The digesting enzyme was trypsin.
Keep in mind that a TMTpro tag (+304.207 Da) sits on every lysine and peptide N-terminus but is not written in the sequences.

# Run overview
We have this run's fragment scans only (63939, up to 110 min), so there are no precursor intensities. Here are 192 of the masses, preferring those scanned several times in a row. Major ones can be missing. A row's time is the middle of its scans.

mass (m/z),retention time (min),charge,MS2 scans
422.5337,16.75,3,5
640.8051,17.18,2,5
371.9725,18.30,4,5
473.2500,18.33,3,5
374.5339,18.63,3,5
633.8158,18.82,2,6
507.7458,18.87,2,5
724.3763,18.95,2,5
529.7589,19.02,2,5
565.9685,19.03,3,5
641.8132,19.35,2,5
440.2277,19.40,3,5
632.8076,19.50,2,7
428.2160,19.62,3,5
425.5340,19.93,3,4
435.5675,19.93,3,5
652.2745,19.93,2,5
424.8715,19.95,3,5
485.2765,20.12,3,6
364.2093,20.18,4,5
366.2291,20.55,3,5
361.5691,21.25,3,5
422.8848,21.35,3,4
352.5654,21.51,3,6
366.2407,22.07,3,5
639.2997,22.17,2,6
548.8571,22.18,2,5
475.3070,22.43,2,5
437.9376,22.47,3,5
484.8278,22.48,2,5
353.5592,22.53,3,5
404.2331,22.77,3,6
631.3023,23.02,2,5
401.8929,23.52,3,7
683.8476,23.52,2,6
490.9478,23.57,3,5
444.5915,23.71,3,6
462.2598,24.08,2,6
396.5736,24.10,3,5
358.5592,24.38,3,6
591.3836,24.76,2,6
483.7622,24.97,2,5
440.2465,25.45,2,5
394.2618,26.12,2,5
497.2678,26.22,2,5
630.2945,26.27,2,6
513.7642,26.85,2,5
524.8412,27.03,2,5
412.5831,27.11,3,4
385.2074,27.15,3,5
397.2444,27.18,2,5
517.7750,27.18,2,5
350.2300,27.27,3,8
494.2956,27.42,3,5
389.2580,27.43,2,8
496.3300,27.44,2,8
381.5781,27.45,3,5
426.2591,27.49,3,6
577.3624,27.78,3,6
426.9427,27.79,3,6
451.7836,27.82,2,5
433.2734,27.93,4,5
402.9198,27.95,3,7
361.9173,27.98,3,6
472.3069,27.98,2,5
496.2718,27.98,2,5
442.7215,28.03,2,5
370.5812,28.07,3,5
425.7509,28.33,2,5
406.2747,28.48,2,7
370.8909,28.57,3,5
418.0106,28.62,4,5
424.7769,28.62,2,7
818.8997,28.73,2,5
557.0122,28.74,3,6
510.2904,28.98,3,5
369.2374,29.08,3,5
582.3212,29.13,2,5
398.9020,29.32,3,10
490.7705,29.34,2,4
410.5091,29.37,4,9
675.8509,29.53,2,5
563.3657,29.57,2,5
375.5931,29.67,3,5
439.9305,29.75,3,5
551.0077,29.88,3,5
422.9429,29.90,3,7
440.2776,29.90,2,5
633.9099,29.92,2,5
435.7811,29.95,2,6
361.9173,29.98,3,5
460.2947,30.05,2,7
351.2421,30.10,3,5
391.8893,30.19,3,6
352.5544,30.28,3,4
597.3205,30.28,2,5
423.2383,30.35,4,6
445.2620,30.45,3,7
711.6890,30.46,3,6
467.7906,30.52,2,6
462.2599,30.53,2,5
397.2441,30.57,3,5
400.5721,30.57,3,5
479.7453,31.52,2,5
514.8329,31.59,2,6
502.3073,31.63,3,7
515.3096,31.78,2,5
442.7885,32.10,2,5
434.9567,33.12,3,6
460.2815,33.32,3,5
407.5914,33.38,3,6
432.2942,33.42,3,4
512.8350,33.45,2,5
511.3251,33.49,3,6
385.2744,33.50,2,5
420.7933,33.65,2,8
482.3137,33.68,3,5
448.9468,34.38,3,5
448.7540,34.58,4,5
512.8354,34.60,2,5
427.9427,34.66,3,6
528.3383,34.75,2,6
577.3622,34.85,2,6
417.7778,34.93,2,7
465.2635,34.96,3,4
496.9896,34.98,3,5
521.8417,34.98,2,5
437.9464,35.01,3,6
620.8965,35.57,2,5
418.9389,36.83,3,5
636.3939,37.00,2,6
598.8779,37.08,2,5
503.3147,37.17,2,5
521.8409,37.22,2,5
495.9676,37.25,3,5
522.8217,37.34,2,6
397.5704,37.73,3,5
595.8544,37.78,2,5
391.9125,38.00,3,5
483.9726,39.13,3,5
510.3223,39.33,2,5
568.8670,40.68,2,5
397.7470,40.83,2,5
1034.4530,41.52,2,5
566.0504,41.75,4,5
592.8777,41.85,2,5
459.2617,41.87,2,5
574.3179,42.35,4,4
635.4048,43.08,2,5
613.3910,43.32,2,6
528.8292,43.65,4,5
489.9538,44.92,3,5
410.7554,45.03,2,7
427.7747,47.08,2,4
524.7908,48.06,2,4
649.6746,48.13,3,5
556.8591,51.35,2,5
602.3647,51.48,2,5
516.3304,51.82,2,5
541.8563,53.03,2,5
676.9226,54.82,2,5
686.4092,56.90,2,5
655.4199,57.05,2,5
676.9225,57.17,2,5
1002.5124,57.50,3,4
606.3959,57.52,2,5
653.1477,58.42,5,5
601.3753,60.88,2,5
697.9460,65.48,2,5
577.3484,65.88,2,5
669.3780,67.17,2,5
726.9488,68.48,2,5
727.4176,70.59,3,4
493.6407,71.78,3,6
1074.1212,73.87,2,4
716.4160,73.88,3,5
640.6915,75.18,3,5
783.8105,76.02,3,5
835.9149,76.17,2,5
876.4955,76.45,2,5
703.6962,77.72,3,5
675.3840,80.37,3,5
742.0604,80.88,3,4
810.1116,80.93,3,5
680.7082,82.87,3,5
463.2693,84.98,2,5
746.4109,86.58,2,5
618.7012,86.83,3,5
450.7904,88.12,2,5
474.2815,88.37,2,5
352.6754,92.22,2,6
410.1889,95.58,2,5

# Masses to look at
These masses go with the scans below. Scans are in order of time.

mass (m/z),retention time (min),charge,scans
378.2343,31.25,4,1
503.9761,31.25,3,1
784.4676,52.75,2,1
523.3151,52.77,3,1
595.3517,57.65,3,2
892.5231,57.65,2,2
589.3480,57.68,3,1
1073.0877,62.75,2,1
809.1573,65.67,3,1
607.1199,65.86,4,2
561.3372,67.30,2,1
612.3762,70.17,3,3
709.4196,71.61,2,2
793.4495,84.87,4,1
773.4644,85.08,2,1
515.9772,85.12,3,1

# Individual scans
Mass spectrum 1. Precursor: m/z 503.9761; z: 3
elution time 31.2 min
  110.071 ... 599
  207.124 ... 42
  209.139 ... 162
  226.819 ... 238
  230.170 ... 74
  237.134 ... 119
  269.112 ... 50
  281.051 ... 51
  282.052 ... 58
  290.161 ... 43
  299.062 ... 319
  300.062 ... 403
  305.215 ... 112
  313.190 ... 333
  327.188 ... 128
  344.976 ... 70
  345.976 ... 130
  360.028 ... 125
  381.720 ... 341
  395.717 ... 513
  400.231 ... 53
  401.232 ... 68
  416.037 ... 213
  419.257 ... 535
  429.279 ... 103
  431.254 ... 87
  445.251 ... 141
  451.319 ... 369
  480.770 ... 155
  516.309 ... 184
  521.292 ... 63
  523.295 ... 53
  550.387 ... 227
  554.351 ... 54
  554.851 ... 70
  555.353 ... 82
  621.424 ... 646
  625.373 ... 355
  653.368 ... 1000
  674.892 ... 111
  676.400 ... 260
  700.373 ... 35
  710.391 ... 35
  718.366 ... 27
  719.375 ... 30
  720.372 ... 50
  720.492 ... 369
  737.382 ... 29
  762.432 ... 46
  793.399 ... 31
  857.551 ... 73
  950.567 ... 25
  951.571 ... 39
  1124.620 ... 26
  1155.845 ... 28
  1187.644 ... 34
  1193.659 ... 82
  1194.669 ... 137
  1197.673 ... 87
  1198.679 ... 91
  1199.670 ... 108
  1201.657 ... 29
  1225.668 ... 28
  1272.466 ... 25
Interpretation: NPHHVAVK
How sure: 99%
Peak assignments: 110.071 Imm-H, 209.139 HV-28 internal, 237.134 HV internal, 305.215 tag ion, 327.188 b3^2, 395.717 b4^2, 419.257 b1, 429.279 y5^2, 445.251 b5^2, 451.319 y1, 480.770 b6^2, 516.309 b2, 550.387 y2, 621.424 y3, 625.373 a3, 653.368 b3, 720.492 y4, 857.551 y5

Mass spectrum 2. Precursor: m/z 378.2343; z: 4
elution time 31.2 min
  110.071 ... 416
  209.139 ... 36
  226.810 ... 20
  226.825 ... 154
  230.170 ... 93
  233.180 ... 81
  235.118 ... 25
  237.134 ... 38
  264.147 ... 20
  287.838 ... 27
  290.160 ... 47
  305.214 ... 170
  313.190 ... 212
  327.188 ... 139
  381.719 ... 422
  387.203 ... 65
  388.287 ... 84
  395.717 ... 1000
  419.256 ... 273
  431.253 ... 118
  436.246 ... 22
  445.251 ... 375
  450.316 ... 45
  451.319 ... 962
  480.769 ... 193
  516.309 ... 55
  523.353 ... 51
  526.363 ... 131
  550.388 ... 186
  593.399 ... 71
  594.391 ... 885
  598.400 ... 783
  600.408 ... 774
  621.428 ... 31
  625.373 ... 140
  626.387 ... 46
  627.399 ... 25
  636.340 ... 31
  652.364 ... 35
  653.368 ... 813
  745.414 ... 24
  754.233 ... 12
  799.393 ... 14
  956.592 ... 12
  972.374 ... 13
Same neutral mass as scan 1, at another charge and at about the same time. The peaks in common include that scan's b3, b3^2, b4^2, b5^2, b6^2, y1, y2 and y3.
Interpretation: NPHHVAVK
How sure: 99%
Peak assignments: 110.071 Imm-H, 209.139 HV-28 internal, 235.118 PH internal, 237.134 HV internal, 264.147 b4^3, 305.214 tag ion, 327.188 b3^2, 387.203 b4-17^2, 395.717 b4^2, 419.256 b1, 436.246 b5-18^2, 445.251 b5^2, 451.319 y1, 480.769 b6^2, 516.309 b2, 550.388 y2, 621.428 y3, 625.373 a3, 636.340 b3-17, 653.368 b3

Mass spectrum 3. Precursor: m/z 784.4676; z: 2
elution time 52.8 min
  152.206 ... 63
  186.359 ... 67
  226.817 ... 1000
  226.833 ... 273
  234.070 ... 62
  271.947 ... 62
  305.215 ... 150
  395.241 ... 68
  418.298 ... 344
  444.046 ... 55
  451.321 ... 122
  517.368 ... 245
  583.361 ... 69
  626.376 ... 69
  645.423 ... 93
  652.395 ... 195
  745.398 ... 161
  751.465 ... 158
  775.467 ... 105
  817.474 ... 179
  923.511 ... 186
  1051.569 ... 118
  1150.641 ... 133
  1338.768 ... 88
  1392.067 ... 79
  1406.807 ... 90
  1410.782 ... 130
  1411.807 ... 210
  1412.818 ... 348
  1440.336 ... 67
Interpretation: LVQGDVGSGK
How sure: 99%
Peak assignments: 305.215 tag ion, 418.298 b1, 451.321 y1, 517.368 b2, 645.423 b3, 652.395 y4, 751.465 y5, 775.467 prec-18^2, 817.474 b5, 923.511 y7, 1051.569 y8, 1150.641 y9

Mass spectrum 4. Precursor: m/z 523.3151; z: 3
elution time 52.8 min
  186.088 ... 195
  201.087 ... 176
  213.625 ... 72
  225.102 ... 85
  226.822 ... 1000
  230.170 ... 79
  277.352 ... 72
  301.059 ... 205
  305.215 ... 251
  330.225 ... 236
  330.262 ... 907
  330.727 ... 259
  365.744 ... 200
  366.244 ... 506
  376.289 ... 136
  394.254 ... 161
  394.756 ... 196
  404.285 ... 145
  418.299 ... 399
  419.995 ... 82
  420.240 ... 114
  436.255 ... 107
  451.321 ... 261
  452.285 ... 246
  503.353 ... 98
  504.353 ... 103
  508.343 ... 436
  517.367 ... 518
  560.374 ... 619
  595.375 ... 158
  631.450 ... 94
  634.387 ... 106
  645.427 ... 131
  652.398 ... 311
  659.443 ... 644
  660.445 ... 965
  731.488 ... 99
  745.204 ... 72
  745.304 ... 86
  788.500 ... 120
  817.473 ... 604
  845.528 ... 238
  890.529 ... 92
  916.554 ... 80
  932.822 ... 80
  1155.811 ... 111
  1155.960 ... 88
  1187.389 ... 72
Same neutral mass as scan 3, in a different charge state and at about the same time. The peaks in common include that scan's b1, b2, b3, b5, y1 and y4.
Interpretation: LVQGDVGSGK
How sure: 99%
Peak assignments: 305.215 tag ion, 418.299 b1, 451.321 y1, 508.343 y2, 517.367 b2, 595.375 y3, 634.387 y4-18, 645.427 b3, 652.398 y4, 817.473 b5

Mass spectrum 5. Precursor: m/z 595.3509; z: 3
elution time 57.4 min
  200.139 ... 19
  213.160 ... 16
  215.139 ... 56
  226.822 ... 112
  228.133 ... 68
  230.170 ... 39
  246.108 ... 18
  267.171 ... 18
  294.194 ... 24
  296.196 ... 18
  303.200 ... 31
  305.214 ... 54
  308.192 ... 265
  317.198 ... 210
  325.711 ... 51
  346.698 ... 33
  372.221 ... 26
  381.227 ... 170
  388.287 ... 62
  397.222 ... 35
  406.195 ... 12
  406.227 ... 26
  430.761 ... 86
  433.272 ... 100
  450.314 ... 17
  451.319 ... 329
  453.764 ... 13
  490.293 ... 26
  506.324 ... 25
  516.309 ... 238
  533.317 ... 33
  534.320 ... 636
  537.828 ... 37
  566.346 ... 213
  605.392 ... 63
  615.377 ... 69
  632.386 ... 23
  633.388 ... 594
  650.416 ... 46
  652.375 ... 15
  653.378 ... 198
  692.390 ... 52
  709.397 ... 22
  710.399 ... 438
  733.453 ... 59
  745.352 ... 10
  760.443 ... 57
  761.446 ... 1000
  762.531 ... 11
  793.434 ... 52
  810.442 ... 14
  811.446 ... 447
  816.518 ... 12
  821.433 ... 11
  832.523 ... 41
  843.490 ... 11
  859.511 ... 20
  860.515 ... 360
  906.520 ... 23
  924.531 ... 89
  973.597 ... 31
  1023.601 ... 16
Interpretation: GATVQVITGSDK
How sure: 99%
Peak assignments: 200.139 VQ-28 internal, 213.160 VI internal, 215.139 IT internal, 228.133 VQ internal, 246.108 TGS internal, 305.214 tag ion, 346.698 y4-18^2, 397.222 y5-18^2, 406.227 y5^2, 433.272 b2, 451.319 y1, 453.764 y6-18^2, 506.324 a3, 516.309 b3-18, 534.320 b3, 566.346 y2, 605.392 a4, 615.377 b4-18, 633.388 b4, 653.378 y3, 692.390 y4-18, 710.399 y4, 733.453 a5, 761.446 b5, 793.434 y5-18, 811.446 y5, 832.523 a6, 843.490 b6-17, 860.515 b6, 906.520 y6-18, 924.531 y6, 973.597 b7, 1023.601 y7

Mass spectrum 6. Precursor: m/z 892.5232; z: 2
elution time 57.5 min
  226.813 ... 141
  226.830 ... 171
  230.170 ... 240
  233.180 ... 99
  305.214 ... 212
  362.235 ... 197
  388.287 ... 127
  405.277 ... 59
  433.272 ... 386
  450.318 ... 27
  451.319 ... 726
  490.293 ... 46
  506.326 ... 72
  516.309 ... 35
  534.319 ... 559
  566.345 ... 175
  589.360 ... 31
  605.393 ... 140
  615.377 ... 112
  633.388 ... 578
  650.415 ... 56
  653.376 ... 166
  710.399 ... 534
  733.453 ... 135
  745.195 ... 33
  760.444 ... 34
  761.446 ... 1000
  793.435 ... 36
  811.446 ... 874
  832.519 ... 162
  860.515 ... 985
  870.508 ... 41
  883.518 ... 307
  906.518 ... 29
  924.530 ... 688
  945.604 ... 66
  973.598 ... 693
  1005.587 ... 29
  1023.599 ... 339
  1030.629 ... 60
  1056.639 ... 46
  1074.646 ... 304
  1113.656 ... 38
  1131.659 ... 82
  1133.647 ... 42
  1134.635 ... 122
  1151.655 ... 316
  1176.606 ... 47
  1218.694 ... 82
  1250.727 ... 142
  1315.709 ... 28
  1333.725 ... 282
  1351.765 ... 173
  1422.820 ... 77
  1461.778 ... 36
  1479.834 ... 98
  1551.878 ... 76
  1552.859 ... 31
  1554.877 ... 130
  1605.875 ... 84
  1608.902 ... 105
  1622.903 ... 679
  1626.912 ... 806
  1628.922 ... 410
Same neutral mass as scan 5, in a different charge state and at about the same time. Recurring here: scan 5's b7, y1, y2, y3, y4, y5, y6 and y7.
Interpretation: GATVQVITGSDK
How sure: 99%
Peak assignments: 305.214 tag ion, 362.235 b1, 405.277 a2, 433.272 b2, 451.319 y1, 506.326 a3, 516.309 b3-18, 534.319 b3, 566.345 y2, 605.393 a4, 615.377 b4-18, 633.388 b4, 653.376 y3, 710.399 y4, 733.453 a5, 761.446 b5, 793.435 y5-18, 811.446 y5, 832.519 a6, 860.515 b6, 883.518 prec-18^2, 906.518 y6-18, 924.530 y6, 945.604 a7, 973.598 b7, 1005.587 y7-18, 1023.599 y7, 1056.639 b8-18, 1074.646 b8, 1113.656 b9-18, 1131.659 b9, 1133.647 y8-18, 1134.635 y8-17, 1151.655 y8, 1218.694 b10, 1250.727 y9, 1315.709 b11-18, 1333.725 b11, 1351.765 y10, 1422.820 y11

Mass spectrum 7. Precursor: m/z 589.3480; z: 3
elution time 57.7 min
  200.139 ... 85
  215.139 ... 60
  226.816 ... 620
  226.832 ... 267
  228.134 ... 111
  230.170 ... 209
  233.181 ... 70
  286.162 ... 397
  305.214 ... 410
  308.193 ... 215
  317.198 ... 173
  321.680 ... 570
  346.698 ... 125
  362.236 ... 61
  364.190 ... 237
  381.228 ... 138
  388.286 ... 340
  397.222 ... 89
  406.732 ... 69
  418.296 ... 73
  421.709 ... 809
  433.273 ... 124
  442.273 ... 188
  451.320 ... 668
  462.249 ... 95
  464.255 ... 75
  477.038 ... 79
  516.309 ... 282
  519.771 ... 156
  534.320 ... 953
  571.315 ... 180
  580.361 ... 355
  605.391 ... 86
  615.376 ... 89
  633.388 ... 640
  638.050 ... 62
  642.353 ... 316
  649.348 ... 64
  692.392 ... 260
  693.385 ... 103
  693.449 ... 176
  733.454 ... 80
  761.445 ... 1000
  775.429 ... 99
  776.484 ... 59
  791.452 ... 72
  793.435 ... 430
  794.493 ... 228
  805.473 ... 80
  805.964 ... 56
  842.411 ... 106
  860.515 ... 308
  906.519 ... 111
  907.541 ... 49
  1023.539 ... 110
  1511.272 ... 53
Relative to scan 5, the neutral mass is about 18.01 Da lighter. Recurring here: that scan's b2, b3, b4, b5, b6 and y1. Moved by the same mass, divided by the ion's charge: scan 5's y4 to 692.392, y5 to 793.435, y5^2 to 397.222, y6 to 906.519.
Interpretation: GATVQVITGSD[Dehydrated]K
How sure: 55%
Other possibilities: GATVQVITGS[Dehydrated]DK [30%]; none of these [15%]
Localization is not certain.
Peak assignments for the leading candidate: 200.139 VQ-28 internal, 215.139 IT internal, 228.134 VQ internal, 305.214 tag ion, 346.698 y4^2, 362.236 b1, 397.222 y5^2, 433.273 b2, 451.320 y1, 516.309 b3-18, 534.320 b3, 605.391 a4, 615.376 b4-18, 633.388 b4, 692.392 y4, 733.454 a5, 761.445 b5, 775.429 y5-18, 793.435 y5, 860.515 b6, 906.519 y6

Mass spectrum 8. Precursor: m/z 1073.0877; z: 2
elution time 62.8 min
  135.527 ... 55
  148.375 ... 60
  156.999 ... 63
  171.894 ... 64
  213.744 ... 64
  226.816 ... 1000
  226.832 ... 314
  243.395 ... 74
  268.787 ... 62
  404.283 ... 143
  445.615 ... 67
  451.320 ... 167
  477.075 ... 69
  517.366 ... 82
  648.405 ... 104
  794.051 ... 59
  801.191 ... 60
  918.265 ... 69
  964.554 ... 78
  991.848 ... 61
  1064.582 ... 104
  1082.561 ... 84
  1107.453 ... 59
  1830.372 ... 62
Interpretation: VIMTTNVSDENSVK
How sure: 90%
Peak assignments: 404.283 b1, 451.320 y1, 517.366 b2, 648.405 b3, 964.554 b6, 1064.582 prec-17^2, 1082.561 y7

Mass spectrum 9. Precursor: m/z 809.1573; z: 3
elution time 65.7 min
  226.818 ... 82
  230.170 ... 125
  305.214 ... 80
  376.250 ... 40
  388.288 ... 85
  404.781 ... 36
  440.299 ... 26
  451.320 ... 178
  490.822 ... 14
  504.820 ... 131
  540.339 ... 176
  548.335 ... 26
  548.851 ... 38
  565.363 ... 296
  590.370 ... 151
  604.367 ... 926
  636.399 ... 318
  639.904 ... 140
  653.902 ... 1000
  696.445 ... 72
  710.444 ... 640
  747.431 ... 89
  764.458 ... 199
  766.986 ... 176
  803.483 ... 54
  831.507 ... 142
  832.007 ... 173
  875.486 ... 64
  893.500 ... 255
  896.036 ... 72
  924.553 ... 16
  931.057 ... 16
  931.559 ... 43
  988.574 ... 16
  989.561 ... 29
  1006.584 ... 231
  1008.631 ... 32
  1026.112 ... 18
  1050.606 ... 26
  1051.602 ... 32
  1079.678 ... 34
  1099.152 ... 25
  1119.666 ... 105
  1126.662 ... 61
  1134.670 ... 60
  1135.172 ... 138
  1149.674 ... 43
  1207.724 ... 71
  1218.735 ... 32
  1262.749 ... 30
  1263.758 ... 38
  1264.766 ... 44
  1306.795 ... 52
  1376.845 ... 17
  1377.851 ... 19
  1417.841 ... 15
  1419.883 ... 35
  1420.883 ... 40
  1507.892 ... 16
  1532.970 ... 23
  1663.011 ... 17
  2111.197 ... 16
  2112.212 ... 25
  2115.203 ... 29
Interpretation: AKAEAQVIIEQANK
How sure: 99%
Peak assignments: 305.214 tag ion, 376.250 b1, 404.781 b2^2, 440.299 b3^2, 451.320 y1, 504.820 b4^2, 540.339 b5^2, 548.335 y2-17, 565.363 y2, 604.367 b6^2, 636.399 y3, 653.902 b7^2, 710.444 b8^2, 747.431 y4-17, 764.458 y4, 766.986 b9^2, 803.483 prec-17^3, 831.507 b10^2, 832.007 b10^2 isotope, 875.486 y5-18, 893.500 y5, 931.057 b12^2, 988.574 y6-18, 989.561 y6-17, 1006.584 y6, 1008.631 b4, 1079.678 b5, 1119.666 y7, 1207.724 b6, 1218.735 y8, 1306.795 b7, 1417.841 y10, 1419.883 b8, 1420.883 b8 isotope, 1532.970 b9

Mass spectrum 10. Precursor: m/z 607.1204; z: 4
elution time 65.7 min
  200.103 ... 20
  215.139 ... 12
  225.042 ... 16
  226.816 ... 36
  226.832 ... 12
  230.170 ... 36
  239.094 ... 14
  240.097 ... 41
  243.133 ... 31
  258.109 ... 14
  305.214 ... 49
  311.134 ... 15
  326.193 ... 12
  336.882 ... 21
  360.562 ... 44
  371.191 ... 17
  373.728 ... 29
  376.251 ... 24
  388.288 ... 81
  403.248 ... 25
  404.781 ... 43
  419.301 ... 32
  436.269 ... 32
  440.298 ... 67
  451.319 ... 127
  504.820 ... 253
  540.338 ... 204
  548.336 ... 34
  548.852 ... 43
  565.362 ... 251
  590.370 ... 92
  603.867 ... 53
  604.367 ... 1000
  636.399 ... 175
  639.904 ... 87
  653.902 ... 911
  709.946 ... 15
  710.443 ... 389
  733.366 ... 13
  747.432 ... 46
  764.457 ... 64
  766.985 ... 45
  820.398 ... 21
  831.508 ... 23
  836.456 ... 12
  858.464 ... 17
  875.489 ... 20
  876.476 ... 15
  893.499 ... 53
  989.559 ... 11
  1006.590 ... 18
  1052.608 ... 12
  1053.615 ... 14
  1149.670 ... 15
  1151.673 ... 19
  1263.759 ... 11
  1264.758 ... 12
Same neutral mass as scan 9, at another charge and at about the same time. Shared peaks include scan 9's b9^2, b10^2, y1, y2, y3, y4, y5 and y6.
Interpretation: AKAEAQVIIEQANK
How sure: 99%
Peak assignments: 200.103 AQ internal, 215.139 IE-28 internal, 240.097 EQ-18 internal, 243.133 IE internal, 258.109 EQ internal, 305.214 tag ion, 371.191 IEQ internal, 376.251 b1, 404.781 b2^2, 440.298 b3^2, 451.319 y1, 504.820 b4^2, 540.338 b5^2, 548.336 y2-17, 565.362 y2, 604.367 b6^2, 636.399 y3, 653.902 b7^2, 710.443 b8^2, 747.432 y4-17, 764.457 y4, 766.985 b9^2, 831.508 b10^2, 875.489 y5-18, 876.476 y5-17, 893.499 y5, 989.559 y6-17, 1006.590 y6

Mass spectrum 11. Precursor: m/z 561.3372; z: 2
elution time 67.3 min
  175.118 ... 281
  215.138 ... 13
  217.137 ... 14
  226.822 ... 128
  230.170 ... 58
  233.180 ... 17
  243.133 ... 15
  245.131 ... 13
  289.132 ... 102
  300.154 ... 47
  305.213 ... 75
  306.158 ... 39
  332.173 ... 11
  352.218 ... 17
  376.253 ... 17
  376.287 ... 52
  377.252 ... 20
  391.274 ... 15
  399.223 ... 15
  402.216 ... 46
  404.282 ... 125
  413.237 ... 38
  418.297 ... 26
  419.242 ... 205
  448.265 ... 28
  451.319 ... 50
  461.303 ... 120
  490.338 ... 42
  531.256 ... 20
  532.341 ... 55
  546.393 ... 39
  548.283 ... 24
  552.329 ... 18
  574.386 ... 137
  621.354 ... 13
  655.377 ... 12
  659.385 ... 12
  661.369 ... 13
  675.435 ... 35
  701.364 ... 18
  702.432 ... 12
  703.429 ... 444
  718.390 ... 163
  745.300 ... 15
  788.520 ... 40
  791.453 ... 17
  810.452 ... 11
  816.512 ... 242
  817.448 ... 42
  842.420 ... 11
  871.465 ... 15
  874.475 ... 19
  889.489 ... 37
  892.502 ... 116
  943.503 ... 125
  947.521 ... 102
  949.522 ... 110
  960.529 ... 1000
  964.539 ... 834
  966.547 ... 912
Interpretation: VGIELMR
How sure: 99%
Peak assignments: 175.118 y1, 289.132 y2-17, 300.154 GIE internal, 305.213 tag ion, 306.158 y2, 376.287 a1, 402.216 y3-17, 404.282 b1, 413.237 GIEL internal, 419.242 y3, 461.303 b2, 531.256 y4-17, 546.393 a3, 548.283 y4, 552.329 prec-18^2, 574.386 b3, 661.369 y5, 675.435 a4, 701.364 y6-17, 703.429 b4, 718.390 y6, 788.520 a5, 816.512 b5

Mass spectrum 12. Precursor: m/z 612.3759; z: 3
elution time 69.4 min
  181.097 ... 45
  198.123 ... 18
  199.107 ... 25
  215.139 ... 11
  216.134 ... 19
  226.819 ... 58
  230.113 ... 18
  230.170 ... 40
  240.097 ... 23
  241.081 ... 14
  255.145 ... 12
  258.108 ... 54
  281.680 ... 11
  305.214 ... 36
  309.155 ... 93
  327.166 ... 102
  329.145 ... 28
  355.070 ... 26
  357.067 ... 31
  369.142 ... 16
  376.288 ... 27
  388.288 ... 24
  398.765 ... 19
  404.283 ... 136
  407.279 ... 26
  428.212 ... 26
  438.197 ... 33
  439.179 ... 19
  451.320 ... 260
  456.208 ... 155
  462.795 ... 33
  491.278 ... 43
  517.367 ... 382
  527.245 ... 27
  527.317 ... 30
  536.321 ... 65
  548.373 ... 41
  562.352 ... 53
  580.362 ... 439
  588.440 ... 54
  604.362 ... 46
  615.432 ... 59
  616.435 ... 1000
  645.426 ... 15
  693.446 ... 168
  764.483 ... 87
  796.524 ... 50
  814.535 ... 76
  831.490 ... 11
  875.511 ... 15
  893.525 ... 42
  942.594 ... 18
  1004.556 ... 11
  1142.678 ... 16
Interpretation: TLNIDPIAIEK
How sure: 70%
Other possibilities: none of these [30%]
Peak assignments: 281.680 y2-18^2, 305.214 tag ion, 451.320 y1, 536.321 y7-18^2, 562.352 y2-18, 580.362 y2, 693.446 y3, 764.483 y4, 1142.678 b8

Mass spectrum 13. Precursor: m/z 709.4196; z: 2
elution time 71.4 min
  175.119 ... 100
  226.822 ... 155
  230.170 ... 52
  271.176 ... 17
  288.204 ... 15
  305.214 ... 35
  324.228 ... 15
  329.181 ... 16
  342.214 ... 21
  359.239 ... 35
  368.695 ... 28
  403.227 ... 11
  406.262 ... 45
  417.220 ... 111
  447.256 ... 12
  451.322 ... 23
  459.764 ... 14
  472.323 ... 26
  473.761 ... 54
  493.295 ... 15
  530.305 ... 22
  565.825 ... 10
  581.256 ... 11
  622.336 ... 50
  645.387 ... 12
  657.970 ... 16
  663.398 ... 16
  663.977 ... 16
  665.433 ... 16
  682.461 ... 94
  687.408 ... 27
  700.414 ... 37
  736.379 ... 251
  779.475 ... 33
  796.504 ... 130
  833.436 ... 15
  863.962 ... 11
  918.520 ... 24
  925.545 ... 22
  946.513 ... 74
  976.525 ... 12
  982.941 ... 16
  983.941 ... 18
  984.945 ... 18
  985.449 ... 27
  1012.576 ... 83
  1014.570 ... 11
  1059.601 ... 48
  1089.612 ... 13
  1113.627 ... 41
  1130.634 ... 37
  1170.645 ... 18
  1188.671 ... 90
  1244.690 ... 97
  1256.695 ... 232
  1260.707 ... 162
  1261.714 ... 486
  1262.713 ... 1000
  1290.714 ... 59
Interpretation: TSENPLLALR
How sure: 99%
Peak assignments: 175.119 y1, 271.176 y2-17, 288.204 y2, 305.214 tag ion, 324.228 PLL internal, 342.214 y3-17, 359.239 y3, 406.262 b1, 472.323 y4, 493.295 b2, 622.336 b3, 665.433 y6-17, 682.461 y6, 700.414 prec-18^2, 736.379 b4, 779.475 y7-17, 796.504 y7, 833.436 b5, 918.520 a6, 925.545 y8, 946.513 b6, 1012.576 y9, 1059.601 b7, 1130.634 b8

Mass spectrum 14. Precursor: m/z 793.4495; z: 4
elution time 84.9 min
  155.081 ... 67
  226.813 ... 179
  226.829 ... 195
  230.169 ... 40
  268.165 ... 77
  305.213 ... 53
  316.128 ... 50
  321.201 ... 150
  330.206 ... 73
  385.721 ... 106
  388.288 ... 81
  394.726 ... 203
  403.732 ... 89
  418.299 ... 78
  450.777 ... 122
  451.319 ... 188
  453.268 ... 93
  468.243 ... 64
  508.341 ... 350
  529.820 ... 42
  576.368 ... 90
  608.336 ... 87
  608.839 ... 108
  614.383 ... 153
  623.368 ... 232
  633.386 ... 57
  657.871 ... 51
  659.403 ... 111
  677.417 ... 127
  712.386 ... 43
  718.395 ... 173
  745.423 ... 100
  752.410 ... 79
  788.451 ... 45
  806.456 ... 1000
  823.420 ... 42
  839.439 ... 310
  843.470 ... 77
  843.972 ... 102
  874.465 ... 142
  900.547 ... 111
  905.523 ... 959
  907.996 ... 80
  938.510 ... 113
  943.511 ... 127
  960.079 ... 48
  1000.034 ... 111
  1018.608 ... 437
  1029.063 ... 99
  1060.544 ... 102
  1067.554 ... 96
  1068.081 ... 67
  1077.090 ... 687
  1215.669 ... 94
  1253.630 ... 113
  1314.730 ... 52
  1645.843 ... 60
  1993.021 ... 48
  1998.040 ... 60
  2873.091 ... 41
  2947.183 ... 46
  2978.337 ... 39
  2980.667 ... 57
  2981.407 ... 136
Interpretation: IGTTEVIPGLAEKWEVSEDGK
How sure: 99%
Peak assignments: 155.081 PG internal, 268.165 IPG internal, 305.213 tag ion, 316.128 WE internal, 418.299 b1, 451.319 y1, 468.243 PGLAE internal, 508.341 y2, 576.368 b3, 623.368 y3, 633.386 AEK internal, 659.403 b4-18, 677.417 b4, 718.395 y14^3, 752.410 y4, 788.451 b5-18, 806.456 b5, 839.439 y5, 843.470 y9^2, 843.972 y9^2 isotope, 900.547 PGLAEK internal, 905.523 b6, 907.996 y10^2, 938.510 y6, 943.511 y11^2, 1018.608 b7, 1067.554 y7, 1068.081 y14-18^2, 1077.090 y14^2, 1253.630 y8

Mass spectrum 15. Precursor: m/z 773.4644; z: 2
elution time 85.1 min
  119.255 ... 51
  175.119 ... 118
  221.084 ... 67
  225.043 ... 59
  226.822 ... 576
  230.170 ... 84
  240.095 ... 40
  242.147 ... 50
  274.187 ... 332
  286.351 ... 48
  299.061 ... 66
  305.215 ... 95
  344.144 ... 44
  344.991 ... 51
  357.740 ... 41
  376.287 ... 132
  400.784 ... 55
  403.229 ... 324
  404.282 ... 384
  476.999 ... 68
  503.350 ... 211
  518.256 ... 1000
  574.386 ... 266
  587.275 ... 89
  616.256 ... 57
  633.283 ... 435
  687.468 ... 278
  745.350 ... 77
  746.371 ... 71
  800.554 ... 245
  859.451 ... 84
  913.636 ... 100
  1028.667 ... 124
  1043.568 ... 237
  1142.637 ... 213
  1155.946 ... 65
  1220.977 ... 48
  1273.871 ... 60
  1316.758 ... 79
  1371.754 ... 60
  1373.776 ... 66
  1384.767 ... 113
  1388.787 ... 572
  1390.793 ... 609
Interpretation: VVAILLN[Deamidated]DEVR
How sure: 99%
Peak assignments: 175.119 y1, 274.187 y2, 305.215 tag ion, 344.144 LN[Deamidated]D internal, 376.287 a1, 403.229 y3, 404.282 b1, 503.350 b2, 518.256 y4, 574.386 b3, 616.256 y5-17, 633.283 y5, 687.468 b4, 746.371 y6, 800.554 b5, 859.451 y7, 913.636 b6, 1028.667 b7, 1043.568 y9, 1142.637 y10

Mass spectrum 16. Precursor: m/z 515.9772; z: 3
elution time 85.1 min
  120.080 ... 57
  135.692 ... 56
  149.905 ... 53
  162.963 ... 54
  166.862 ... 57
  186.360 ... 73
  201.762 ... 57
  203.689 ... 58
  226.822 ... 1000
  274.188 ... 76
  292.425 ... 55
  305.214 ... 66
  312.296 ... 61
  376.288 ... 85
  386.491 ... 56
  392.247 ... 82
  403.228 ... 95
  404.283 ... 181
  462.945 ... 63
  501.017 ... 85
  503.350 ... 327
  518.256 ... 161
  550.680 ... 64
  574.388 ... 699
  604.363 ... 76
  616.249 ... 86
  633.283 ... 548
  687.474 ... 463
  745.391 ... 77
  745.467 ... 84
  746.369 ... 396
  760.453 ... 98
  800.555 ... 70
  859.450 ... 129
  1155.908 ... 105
The same neutral mass as scan 15, at another charge and at about the same time. Recurring here: that scan's b4, b5, y2, y3, y4, y5, y6 and y7.
Interpretation: VVAILLN[Deamidated]DEVR
How sure: 99%
Peak assignments: 274.188 y2, 305.214 tag ion, 376.288 a1, 403.228 y3, 404.283 b1, 503.350 b2, 518.256 y4, 574.388 b3, 616.249 y5-17, 633.283 y5, 687.474 b4, 746.369 y6, 800.555 b5, 859.450 y7

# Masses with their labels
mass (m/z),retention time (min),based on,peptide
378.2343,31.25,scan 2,NPHHVAVK
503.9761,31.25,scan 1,NPHHVAVK
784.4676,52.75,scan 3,LVQGDVGSGK
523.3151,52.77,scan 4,LVQGDVGSGK
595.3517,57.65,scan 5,GATVQVITGSDK
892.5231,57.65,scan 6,GATVQVITGSDK
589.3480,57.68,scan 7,GATVQVITGSD[Dehydrated]K (site uncertain)
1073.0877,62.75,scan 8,VIMTTNVSDENSVK
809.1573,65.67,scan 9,AKAEAQVIIEQANK
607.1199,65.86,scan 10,AKAEAQVIIEQANK
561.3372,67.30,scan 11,VGIELMR
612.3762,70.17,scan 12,TLNIDPIAIEK (uncertain)
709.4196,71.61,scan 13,TSENPLLALR
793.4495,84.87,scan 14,IGTTEVIPGLAEKWEVSEDGK
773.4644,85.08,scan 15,VVAILLN[Deamidated]DEVR
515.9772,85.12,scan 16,VVAILLN[Deamidated]DEVR